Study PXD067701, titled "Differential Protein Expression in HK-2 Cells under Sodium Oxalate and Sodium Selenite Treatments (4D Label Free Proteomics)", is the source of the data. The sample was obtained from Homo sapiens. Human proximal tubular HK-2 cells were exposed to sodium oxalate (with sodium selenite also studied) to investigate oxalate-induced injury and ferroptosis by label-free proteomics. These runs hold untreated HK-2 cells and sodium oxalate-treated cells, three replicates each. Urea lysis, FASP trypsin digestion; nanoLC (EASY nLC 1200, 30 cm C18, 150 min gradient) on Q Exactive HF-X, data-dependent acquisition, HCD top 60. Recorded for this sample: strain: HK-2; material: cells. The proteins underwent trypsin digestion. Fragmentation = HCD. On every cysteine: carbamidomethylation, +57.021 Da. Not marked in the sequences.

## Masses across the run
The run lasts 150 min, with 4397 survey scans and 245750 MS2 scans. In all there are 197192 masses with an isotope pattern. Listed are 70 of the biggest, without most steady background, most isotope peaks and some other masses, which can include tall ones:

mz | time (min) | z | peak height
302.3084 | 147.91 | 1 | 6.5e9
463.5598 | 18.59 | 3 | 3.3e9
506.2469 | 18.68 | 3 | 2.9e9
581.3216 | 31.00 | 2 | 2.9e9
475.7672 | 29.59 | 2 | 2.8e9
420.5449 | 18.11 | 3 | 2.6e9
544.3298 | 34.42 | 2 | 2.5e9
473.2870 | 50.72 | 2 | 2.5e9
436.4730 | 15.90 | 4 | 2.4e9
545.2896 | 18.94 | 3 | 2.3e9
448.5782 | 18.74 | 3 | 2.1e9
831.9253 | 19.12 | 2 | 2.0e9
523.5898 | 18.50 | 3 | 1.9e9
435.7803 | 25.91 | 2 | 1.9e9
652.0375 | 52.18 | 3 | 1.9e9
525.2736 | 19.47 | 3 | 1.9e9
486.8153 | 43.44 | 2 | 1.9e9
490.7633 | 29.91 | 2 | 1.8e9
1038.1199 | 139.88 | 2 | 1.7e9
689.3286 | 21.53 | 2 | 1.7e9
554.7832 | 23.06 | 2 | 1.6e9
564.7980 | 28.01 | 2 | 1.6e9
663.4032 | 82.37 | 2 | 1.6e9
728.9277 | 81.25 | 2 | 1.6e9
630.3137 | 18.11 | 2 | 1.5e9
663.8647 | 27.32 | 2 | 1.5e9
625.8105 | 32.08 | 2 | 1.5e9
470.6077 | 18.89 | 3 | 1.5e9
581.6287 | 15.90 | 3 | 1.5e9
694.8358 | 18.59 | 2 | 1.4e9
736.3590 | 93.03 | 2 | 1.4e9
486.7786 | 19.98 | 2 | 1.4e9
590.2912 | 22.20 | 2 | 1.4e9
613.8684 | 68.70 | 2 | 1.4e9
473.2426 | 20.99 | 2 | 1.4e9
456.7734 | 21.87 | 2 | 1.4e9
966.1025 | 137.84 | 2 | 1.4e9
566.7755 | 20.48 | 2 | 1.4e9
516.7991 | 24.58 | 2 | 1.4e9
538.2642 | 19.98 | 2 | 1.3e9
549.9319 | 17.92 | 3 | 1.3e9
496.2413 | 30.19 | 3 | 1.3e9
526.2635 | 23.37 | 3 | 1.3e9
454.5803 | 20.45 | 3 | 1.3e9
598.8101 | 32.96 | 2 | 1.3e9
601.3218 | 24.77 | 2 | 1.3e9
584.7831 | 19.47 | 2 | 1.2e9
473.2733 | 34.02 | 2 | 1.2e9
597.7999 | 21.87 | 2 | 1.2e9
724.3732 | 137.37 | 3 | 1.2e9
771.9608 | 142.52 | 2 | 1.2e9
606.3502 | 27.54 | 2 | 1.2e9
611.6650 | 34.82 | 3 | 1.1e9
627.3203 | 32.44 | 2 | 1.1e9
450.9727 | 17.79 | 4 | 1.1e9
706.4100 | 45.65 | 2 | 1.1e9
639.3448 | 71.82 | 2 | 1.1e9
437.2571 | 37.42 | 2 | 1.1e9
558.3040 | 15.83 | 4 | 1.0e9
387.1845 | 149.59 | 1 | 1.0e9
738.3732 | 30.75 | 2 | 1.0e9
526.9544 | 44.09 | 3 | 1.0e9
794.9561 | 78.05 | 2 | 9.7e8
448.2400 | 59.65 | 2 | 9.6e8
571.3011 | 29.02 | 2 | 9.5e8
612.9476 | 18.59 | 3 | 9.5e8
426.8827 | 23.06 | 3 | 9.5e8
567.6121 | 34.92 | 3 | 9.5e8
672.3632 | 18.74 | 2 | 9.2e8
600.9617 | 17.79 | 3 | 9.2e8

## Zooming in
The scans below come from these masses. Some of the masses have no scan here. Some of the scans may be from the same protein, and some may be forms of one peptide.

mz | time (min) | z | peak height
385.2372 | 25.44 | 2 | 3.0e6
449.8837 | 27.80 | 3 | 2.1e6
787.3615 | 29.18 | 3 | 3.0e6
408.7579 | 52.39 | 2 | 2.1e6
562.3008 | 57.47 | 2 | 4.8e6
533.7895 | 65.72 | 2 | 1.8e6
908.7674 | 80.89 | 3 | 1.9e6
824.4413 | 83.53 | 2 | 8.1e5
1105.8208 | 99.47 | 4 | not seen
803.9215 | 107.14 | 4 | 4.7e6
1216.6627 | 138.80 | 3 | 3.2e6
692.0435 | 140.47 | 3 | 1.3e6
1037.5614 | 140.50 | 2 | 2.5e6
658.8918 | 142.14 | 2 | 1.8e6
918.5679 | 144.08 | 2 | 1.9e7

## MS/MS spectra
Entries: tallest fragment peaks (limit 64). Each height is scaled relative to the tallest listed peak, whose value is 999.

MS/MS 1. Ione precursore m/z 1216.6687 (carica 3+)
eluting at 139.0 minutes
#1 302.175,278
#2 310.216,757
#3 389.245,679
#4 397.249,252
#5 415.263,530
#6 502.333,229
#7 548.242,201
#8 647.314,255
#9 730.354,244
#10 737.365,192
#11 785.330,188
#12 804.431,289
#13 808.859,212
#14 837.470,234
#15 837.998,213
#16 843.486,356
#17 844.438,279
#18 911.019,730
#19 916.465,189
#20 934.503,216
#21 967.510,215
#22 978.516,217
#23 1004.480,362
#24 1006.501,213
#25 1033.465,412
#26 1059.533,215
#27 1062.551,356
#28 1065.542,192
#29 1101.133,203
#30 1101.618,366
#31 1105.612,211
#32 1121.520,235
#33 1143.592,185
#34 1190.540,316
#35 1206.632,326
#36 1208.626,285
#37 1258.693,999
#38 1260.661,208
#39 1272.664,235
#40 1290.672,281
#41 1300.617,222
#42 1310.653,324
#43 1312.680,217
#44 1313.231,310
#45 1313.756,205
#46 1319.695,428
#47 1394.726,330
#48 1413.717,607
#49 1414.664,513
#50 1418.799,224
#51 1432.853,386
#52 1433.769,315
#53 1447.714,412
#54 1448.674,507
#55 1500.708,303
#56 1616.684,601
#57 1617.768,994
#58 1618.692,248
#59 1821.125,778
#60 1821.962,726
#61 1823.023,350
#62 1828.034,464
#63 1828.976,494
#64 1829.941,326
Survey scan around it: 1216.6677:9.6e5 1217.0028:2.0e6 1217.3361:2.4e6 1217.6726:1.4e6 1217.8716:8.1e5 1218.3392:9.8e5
Fragment ions: b3-H2O = 310.216 | y3 = 389.245 | b4-H2O = 397.249 | b4 = 415.263 | y4 = 502.333 | y16++ = 911.019 | b9-H2O = 1006.501 | y20++ = 1101.133 | y9 = 1105.612 | b13 = 1310.653 | y12 = 1418.799 | b14 = 1447.714
Top hit: LTISPDYAYGATGHPGIIPPHATLVFDVELLKLE
Match confidence: tentative, 60%
Protein: Peptidyl-prolyl cis-trans isomerase FKBP1A (FKBP1A, P62942) (or a close relative), if the peptide is right

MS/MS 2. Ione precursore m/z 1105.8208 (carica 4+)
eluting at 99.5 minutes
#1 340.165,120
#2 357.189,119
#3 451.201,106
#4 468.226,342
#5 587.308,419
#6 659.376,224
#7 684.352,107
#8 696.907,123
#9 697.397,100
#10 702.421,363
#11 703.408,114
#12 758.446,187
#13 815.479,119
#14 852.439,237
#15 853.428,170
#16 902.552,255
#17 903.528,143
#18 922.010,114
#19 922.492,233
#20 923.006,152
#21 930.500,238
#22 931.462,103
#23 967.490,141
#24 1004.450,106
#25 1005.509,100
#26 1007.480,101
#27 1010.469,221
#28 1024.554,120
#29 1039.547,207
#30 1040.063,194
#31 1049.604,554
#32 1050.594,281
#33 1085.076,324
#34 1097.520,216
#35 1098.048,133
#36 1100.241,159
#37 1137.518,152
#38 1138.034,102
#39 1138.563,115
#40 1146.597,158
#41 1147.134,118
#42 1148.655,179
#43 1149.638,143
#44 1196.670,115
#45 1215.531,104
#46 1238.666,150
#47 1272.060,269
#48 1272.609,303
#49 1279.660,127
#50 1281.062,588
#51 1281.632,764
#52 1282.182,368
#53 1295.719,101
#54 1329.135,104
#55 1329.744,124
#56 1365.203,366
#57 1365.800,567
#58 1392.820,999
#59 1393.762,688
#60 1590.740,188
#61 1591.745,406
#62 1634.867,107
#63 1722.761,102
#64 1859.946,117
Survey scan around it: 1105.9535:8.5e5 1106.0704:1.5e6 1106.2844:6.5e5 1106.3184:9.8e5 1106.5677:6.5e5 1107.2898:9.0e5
Fragment ions: b12++ = 684.352 | y13++ = 696.907 | y7 = 702.421 | y17++ = 930.500 | y10 = 1049.604 | b20++ = 1137.518 | y11 = 1148.655 | b23-NH3++ = 1272.609 | y12 = 1295.719 | y15 = 1634.867
Top hit: KGDVLHMHYTGKLEDGTEFDSSLPQNQPFVFSLGTGQVIK
Match confidence: tentative, 60%
Protein: Peptidyl-prolyl cis-trans isomerase FKBP2 (FKBP2, P26885), if the peptide is right

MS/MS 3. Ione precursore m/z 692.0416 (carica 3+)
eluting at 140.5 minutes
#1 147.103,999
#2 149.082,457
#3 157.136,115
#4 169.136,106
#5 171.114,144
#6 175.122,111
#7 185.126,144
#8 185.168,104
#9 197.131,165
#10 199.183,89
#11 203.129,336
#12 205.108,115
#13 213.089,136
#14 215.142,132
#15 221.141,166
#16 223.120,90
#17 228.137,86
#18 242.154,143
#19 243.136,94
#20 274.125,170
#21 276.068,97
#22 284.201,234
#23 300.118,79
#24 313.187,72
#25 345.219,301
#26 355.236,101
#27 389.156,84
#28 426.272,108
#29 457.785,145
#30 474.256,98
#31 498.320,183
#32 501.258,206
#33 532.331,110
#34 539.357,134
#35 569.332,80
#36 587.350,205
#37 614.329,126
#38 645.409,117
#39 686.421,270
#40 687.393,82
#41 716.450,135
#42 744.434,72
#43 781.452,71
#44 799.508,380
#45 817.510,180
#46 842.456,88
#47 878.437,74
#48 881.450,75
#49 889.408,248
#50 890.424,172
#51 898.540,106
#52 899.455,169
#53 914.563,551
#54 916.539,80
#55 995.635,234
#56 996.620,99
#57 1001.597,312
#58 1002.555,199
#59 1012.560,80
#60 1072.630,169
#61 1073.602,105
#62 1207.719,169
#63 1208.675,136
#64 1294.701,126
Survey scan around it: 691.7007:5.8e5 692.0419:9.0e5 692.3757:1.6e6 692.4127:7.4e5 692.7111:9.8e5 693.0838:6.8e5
Fragment ions: y1 = 175.122 | b2 = 274.125 | int LCD = 389.156 | y8++ = 457.785 | b4 = 501.258 | y4 = 532.331 | b5 = 614.329 | y5 = 645.409 | y6 = 716.450 | y7-H2O = 799.508 | y7 = 817.510 | y15-H2O++ = 842.456 | b7 = 889.408 | y8 = 914.563 | y9 = 1001.597 | y10 = 1072.630
Top hit: ICVQLCDLASPTALLIMR
Match confidence: confident, 99%
Protein: Protein virilizer homolog (VIRMA, Q69YN4)

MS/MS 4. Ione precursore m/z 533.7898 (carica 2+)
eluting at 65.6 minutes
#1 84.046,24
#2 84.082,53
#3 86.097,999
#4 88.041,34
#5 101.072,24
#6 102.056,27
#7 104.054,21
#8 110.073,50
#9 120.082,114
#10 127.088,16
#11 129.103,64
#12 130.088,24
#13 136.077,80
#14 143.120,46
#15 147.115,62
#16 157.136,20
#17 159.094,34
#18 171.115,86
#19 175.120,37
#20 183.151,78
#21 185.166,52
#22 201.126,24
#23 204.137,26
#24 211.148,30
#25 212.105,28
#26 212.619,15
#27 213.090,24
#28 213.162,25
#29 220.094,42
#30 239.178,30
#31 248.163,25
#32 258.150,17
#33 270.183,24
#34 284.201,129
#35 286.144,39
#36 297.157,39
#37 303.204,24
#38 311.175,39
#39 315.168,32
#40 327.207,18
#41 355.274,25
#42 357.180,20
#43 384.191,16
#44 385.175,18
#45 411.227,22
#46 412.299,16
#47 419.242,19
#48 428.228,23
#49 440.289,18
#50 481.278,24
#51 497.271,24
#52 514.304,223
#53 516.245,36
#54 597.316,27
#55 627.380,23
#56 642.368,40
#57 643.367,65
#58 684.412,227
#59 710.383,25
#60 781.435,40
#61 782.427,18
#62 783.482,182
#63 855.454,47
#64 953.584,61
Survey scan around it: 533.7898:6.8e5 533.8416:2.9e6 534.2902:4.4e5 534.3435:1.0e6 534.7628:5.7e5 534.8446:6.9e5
Fragment ions: imm. K-NH3 = 84.082 | imm. L/I = 86.097 | a1 = 88.041 | y1-H2O = 129.103 | y1-NH3 = 130.088 | imm. Y = 136.077 | y1 = 147.115 | imm. W = 159.094 | y2 = 248.163 | a3 = 258.150 | b3 = 286.144 | b4 = 357.180 | y3 = 411.227 | y4 = 597.316 | y5 = 710.383 | y6 = 781.435
Top hit: DGLAIWYTK
Match confidence: tentative, 60%
Protein: VIP36-like protein (LMAN2L, Q9H0V9), if the peptide is right

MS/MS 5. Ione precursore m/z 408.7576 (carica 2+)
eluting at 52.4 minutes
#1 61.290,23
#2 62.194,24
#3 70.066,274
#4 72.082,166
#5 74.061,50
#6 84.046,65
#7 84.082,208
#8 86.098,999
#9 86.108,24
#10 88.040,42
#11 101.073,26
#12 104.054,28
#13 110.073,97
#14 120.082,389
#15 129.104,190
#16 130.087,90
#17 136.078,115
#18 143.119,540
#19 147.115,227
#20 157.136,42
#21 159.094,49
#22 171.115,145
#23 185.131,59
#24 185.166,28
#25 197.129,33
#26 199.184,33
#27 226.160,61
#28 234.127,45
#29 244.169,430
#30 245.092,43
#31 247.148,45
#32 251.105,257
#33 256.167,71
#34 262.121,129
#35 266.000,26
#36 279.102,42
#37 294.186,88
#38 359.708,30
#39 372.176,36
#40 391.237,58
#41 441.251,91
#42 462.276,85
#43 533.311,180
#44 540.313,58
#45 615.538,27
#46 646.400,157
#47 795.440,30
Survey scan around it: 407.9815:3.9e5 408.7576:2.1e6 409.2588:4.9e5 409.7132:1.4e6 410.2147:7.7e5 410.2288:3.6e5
Fragment ions: imm. P = 70.066 | imm. K-NH3 = 84.082 | imm. L/I = 86.098 | imm. F = 120.082 | y1-H2O = 129.104 | y1-NH3 = 130.087 | a2 = 143.119 | y1 = 147.115 | int LA-CO = 157.136 | b2 = 171.115 | int LA = 185.131 | y2 = 244.169 | int LAA = 256.167 | y3 = 391.237 | y4 = 462.276 | y5 = 533.311 | y6 = 646.400
Top hit: GLLAAFPK
Match confidence: confident, 99%
Protein: Coatomer subunit delta (ARCN1, P48444)

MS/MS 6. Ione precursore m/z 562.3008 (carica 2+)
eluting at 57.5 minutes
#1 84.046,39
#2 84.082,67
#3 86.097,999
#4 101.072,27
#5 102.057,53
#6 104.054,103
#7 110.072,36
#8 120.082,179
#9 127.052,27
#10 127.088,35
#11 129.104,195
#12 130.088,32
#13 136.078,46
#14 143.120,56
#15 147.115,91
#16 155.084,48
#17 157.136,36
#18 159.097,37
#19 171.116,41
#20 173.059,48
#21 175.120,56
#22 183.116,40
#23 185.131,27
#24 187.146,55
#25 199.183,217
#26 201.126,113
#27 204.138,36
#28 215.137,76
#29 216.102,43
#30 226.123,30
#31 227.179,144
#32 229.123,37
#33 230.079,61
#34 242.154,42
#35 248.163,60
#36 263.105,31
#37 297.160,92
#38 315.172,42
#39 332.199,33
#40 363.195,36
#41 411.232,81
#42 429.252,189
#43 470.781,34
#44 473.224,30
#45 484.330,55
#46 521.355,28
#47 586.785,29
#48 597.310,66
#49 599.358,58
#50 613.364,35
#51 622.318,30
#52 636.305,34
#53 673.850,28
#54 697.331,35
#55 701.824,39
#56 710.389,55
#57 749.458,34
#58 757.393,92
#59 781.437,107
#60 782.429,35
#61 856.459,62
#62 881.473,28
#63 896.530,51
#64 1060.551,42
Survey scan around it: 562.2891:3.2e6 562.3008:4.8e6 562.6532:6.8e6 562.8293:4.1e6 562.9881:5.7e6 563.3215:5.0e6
Fragment ions: imm. K-NH3 = 84.082 | imm. L/I = 86.097 | y1-H2O = 129.104 | y1-NH3 = 130.088 | imm. Y = 136.078 | y1 = 147.115 | b2 = 173.059 | b3 = 230.079 | int GLA = 242.154 | y2 = 248.163 | y3 = 411.232 | y4 = 597.310 | y5 = 710.389 | y6 = 781.437
Top hit: GDGLAIWYTK
Match confidence: confident, 99%
Protein: VIP36-like protein (LMAN2L, Q9H0V9)

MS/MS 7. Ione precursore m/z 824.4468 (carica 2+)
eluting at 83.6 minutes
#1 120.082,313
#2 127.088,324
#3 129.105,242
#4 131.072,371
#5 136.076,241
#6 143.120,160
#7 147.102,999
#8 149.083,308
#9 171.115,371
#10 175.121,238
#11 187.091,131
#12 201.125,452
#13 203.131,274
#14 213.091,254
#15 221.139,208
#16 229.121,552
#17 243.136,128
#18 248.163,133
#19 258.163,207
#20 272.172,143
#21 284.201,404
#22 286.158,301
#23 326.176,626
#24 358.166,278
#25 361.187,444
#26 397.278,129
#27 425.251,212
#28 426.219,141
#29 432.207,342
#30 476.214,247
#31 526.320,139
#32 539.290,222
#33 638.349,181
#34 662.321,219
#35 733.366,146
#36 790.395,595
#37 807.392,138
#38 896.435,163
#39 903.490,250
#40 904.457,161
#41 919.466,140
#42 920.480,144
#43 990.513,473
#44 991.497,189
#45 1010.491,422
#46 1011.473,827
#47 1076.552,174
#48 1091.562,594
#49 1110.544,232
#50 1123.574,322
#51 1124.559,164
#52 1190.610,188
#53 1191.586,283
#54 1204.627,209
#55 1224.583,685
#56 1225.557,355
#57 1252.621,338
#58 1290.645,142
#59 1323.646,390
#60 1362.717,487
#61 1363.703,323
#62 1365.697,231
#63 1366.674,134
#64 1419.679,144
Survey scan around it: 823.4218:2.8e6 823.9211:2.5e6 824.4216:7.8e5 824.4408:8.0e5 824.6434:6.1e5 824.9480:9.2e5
Fragment ions: y1 = 175.121 | a2 = 258.163 | b2 = 286.158 | b4-H2O = 426.219 | y3 = 432.207 | y6 = 733.366 | y7 = 790.395 | y8 = 903.490 | y9 = 990.513 | y10 = 1091.562 | y13 = 1362.717
Top hit: VWGTLTSLGSTLPCR
Match confidence: fairly confident, 90%
Protein: Scavenger receptor class F member 1 (SCARF1, Q14162)

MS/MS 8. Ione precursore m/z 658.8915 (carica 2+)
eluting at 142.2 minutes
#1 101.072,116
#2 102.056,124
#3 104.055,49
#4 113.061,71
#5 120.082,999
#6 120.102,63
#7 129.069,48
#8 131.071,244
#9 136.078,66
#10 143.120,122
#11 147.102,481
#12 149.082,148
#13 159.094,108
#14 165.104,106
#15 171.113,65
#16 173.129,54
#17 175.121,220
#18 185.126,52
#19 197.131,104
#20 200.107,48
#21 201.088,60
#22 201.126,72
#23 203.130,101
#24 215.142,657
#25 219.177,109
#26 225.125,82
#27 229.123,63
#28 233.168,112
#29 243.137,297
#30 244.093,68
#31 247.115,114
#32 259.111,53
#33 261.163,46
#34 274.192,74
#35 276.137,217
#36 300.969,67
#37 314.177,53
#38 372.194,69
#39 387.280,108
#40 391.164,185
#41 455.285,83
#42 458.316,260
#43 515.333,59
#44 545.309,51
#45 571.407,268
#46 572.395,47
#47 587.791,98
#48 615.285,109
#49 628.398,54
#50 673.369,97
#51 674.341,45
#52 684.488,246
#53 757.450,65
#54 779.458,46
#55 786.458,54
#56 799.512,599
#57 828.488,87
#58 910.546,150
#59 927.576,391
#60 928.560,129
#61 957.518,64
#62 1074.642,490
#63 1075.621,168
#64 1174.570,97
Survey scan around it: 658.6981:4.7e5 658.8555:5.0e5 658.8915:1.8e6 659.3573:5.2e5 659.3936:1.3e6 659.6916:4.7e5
Fragment ions: imm. Q = 101.072 | a1 = 102.056 | imm. F = 120.082 | y1 = 175.121 | int DL-CO = 201.126 | a2 = 215.142 | b2-H2O = 225.125 | int DL = 229.123 | int IF-CO = 233.168 | b2 = 243.137 | int IF = 261.163 | y2 = 274.192 | int FQ = 276.137 | b3-H2O = 372.194 | y3 = 387.280 | int FQD = 391.164 | y8-H2O++ = 455.285 | y4 = 458.316 | y5 = 571.407 | b5-H2O = 615.285 | y6 = 684.488 | y7 = 799.512 | y8-NH3 = 910.546 | y8 = 927.576 | y9 = 1074.642
Top hit: EIFQDLLALVR
Match confidence: confident, 99%
Protein: Protein virilizer homolog (VIRMA, Q69YN4)

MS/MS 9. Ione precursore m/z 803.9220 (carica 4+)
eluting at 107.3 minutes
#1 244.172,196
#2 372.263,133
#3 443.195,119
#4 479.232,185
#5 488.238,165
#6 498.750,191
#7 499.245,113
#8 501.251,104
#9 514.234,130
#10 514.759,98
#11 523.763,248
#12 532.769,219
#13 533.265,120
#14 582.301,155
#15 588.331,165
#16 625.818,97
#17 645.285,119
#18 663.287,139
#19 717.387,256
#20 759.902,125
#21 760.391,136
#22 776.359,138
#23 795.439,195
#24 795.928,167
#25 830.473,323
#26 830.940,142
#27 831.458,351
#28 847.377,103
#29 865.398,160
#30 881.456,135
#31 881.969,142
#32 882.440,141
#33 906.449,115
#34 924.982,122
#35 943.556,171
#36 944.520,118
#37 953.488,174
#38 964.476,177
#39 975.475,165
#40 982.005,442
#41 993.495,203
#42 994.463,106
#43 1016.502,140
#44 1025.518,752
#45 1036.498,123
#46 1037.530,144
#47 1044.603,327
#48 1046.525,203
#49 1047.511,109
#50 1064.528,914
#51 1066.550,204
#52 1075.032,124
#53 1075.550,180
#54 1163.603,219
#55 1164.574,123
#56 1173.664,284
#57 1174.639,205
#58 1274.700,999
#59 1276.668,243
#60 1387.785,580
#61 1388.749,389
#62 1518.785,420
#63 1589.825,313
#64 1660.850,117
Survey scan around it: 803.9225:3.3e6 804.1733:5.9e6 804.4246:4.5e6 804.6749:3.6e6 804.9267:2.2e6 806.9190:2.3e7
Fragment ions: y2 = 244.172 | y3 = 372.263 | b11-H2O++ = 488.238 | b12-H2O++ = 523.763 | b12++ = 532.769 | b13++ = 582.301 | y5 = 588.331 | b14++ = 625.818 | y6 = 717.387 | y13++ = 759.902 | y14++ = 795.439 | y7 = 830.473 | y15++ = 830.940 | y16++ = 881.456 | b10 = 906.449 | y17++ = 924.982 | y8 = 943.556 | y18++ = 953.488 | b11-H2O = 975.475 | y19++ = 982.005 | b11 = 993.495 | y20-H2O++ = 1016.502 | y20++ = 1025.518 | y9 = 1044.603 | b12-H2O = 1046.525 | b12-NH3 = 1047.511 | b12 = 1064.528 | y21-NH3++ = 1066.550 | b13 = 1163.603 | y10 = 1173.664 | y11 = 1274.700 | y12 = 1387.785 | y13 = 1518.785 | y14 = 1589.825 | y15 = 1660.850
Top hit: KAPGFGGFGSSAVSGGSTAAMITETIIETDKPK
Match confidence: confident, 99%
Protein: Coatomer subunit delta (ARCN1, P48444)

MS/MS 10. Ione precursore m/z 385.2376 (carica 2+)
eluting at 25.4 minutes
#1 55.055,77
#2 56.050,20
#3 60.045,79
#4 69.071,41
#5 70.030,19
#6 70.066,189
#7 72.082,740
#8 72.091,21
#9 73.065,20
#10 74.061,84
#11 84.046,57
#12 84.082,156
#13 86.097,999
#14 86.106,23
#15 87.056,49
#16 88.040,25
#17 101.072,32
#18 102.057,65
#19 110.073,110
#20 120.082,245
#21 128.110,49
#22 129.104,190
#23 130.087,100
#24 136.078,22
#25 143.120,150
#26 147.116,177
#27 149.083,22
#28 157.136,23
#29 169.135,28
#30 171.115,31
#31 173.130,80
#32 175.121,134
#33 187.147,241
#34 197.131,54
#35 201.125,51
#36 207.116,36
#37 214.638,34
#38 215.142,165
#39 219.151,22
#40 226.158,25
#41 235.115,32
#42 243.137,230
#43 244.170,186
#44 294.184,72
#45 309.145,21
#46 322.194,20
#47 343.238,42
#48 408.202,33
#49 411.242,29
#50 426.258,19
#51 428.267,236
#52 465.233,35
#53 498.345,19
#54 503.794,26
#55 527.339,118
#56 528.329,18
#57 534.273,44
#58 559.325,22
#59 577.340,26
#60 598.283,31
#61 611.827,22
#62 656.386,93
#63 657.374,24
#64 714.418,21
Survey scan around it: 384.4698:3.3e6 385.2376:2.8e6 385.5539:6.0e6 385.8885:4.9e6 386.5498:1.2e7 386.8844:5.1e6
Fragment ions: imm. P = 70.066 | imm. V = 72.082 | imm. E-H2O = 84.046 | imm. L/I = 86.097 | imm. E = 102.057 | int VP-CO = 169.135 | y1 = 175.121 | int VP = 197.131 | y4++ = 214.638 | a2 = 215.142 | b2 = 243.137 | y4-NH3 = 411.242 | y4 = 428.267 | y5 = 527.339 | b6-H2O = 577.340 | y6 = 656.386
Top hit: IEVPGVR
Match confidence: leaning, 70%
Protein: VIP36-like protein (LMAN2L, Q9H0V9), if the peptide is right

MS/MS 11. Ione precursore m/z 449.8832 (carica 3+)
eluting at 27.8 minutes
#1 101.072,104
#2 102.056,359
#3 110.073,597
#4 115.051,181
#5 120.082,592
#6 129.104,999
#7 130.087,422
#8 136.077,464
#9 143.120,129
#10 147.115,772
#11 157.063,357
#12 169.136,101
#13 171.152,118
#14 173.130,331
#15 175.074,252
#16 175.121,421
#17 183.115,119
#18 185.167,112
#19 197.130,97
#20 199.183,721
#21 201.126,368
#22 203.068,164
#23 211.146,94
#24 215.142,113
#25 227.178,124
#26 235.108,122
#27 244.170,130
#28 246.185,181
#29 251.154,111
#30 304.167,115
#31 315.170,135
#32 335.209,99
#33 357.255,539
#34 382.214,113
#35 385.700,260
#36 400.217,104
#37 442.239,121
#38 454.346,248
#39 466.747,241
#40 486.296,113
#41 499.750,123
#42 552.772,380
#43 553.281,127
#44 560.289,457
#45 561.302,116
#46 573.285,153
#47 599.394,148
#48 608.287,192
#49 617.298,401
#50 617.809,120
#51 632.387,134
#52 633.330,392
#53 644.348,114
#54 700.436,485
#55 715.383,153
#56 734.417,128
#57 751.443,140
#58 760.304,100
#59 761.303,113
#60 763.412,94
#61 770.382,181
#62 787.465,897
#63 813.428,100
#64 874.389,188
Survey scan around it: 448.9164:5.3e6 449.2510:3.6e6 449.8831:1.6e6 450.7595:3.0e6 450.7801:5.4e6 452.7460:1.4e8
Fragment ions: imm. E = 102.056 | imm. H = 110.073 | imm. F = 120.082 | a2 = 175.074 | y1 = 175.121 | b2 = 203.068 | y2 = 304.167 | y6++ = 385.700 | y3-NH3 = 400.217 | y7++ = 442.239 | y8++ = 499.750 | y9++ = 573.285 | y5 = 633.330 | y6 = 770.382
Top hit: SDFDLHSELER
Match confidence: confident, 99%
Protein: Protein virilizer homolog (VIRMA, Q69YN4)

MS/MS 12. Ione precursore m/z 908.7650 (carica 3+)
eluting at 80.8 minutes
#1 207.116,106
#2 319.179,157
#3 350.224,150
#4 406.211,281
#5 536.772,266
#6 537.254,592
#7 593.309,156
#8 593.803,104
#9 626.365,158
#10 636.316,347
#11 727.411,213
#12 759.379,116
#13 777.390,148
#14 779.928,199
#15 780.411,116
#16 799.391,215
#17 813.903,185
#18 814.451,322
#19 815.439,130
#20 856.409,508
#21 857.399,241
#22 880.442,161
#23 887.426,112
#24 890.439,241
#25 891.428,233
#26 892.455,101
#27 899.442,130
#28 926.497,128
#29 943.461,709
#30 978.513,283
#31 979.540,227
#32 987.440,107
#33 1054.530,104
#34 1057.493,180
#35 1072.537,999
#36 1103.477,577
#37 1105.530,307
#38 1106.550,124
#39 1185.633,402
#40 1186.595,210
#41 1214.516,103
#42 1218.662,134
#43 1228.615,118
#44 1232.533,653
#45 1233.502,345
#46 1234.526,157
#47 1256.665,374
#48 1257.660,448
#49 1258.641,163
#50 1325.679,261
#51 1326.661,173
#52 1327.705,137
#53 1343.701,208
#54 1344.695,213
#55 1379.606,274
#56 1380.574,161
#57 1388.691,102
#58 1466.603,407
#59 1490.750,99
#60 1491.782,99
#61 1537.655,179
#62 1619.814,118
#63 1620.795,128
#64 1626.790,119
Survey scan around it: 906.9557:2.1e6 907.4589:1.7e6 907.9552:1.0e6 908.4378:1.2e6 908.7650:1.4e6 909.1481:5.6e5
Fragment ions: y3 = 319.179 | y4 = 406.211 | b10++ = 536.772 | b11++ = 593.309 | b6 = 626.365 | b7 = 727.411 | b8 = 814.451 | parent-CH4SO+++ = 887.426 | b10-H2O = 1054.530 | b10 = 1072.537 | b11 = 1185.633
Top hit: RGEIGLTSEEIGSFECSGYVM[Oxidation]SGSR
Match confidence: fairly confident, 90%
Protein: NKAP-like protein (NKAPL, Q5M9Q1)

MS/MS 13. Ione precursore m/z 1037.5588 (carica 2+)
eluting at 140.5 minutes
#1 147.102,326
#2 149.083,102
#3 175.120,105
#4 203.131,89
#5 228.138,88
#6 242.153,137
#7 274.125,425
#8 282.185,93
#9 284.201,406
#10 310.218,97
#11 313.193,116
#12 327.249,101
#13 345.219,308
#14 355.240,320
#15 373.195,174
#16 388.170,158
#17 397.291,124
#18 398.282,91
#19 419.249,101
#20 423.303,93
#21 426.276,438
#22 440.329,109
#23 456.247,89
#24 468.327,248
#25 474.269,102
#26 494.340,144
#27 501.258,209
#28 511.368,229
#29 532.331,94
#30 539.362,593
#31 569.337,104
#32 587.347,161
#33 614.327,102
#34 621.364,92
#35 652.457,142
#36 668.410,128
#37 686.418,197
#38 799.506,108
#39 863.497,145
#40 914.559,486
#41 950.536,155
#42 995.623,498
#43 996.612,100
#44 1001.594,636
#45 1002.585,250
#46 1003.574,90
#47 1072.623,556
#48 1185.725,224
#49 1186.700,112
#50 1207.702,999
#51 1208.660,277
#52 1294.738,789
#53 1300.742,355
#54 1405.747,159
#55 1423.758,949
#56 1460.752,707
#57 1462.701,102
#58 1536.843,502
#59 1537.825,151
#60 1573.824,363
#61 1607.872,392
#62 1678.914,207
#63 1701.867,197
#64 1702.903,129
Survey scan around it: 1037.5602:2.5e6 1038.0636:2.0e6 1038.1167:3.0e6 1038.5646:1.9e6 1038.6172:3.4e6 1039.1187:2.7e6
The same neutral mass as scan 3, at another charge and at about the same time. Shared peaks include scan 3's b2, b4, b5, y1, y4, y8, y9 and y10.
Fragment ions: y1 = 175.120 | b2 = 274.125 | b3 = 373.195 | int CVQ = 388.170 | y3 = 419.249 | b4 = 501.258 | y4 = 532.331 | b5 = 614.327 | y7-H2O = 799.506 | y8 = 914.559 | y9 = 1001.594 | y10 = 1072.623 | y11 = 1185.725 | y12 = 1300.742 | y13 = 1460.752 | y14 = 1573.824
Top hit: ICVQLCDLASPTALLIMR
Match confidence: confident, 99%
Protein: Protein virilizer homolog (VIRMA, Q69YN4)

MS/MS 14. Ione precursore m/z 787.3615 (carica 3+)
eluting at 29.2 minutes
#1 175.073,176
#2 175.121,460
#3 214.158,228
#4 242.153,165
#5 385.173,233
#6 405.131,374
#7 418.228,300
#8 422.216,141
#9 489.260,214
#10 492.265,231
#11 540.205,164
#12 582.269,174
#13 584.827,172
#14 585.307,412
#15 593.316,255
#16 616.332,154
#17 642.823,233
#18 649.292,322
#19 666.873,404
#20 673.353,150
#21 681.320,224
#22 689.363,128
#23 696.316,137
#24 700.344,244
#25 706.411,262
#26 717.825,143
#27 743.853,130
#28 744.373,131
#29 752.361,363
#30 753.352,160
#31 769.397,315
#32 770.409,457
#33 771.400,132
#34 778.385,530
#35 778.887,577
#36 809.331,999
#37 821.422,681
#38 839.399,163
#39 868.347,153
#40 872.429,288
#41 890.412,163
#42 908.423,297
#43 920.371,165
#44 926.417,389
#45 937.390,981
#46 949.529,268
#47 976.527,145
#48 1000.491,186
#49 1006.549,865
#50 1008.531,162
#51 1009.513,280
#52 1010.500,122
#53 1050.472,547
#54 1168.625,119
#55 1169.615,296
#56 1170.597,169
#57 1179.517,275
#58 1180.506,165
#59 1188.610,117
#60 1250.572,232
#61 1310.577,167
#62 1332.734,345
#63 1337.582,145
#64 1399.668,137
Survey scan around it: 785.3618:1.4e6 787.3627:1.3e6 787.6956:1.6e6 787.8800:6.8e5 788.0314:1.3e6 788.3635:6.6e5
Fragment ions: y1 = 175.121 | int PSAE = 385.173 | y3 = 418.228 | b4 = 422.216 | y4 = 489.260 | b12-H2O++ = 582.269 | y5 = 649.292 | b6 = 681.320 | y12++ = 717.825 | b7 = 752.361 | y6 = 809.331 | b8 = 839.399 | b9-H2O = 908.423 | y7-NH3 = 920.371 | b9 = 926.417 | y7 = 937.390 | y8 = 1050.472 | y9 = 1179.517 | y10 = 1250.572 | b13 = 1310.577 | y11 = 1337.582
Top hit: GQHVCVASSPSAELQCCAGWR
Match confidence: confident, 99%
Protein: Scavenger receptor class F member 1 (SCARF1, Q14162)

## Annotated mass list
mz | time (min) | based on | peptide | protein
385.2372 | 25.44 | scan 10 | IEVPGVR (uncertain) | LMAN2L, if the peptide is right
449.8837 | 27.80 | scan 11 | SDFDLHSELER | VIRMA
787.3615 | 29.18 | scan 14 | GQHVCVASSPSAELQCCAGWR | SCARF1
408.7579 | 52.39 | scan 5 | GLLAAFPK | ARCN1
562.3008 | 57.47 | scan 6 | GDGLAIWYTK | LMAN2L
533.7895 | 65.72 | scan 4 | DGLAIWYTK (uncertain) | LMAN2L, if the peptide is right
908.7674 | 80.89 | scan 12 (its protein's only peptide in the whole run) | RGEIGLTSEEIGSFECSGYVM[Oxidation]SGSR | NKAPL (rests on one peptide)
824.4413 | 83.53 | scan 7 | VWGTLTSLGSTLPCR | SCARF1
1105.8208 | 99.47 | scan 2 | KGDVLHMHYTGKLEDGTEFDSSLPQNQPFVFSLGTGQVIK (uncertain) | FKBP2, if the peptide is right
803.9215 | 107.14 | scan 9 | KAPGFGGFGSSAVSGGSTAAMITETIIETDKPK | ARCN1
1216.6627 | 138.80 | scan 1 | LTISPDYAYGATGHPGIIPPHATLVFDVELLKLE (uncertain) | FKBP1A (or a close relative), if the peptide is right
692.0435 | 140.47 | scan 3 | ICVQLCDLASPTALLIMR | VIRMA
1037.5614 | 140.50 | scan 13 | ICVQLCDLASPTALLIMR | VIRMA
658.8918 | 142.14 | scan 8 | EIFQDLLALVR | VIRMA
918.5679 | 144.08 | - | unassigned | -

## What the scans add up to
- Scans 3, 8, 11 and 13: 3 peptides of Protein virilizer homolog (VIRMA, Q69YN4). These scans cover residues 1180-1197, 1258-1268 and 1561-1571 of its 1812 residues.
- Scans 5 and 9: 2 peptides of Coatomer subunit delta (ARCN1, P48444). These scans cover residues 31-38 and 179-211 of its 511 residues.
- Scans 7 and 14: 2 peptides of Scavenger receptor class F member 1 (SCARF1, Q14162). These scans cover residues 26-46 and 470-484 of its 830 residues.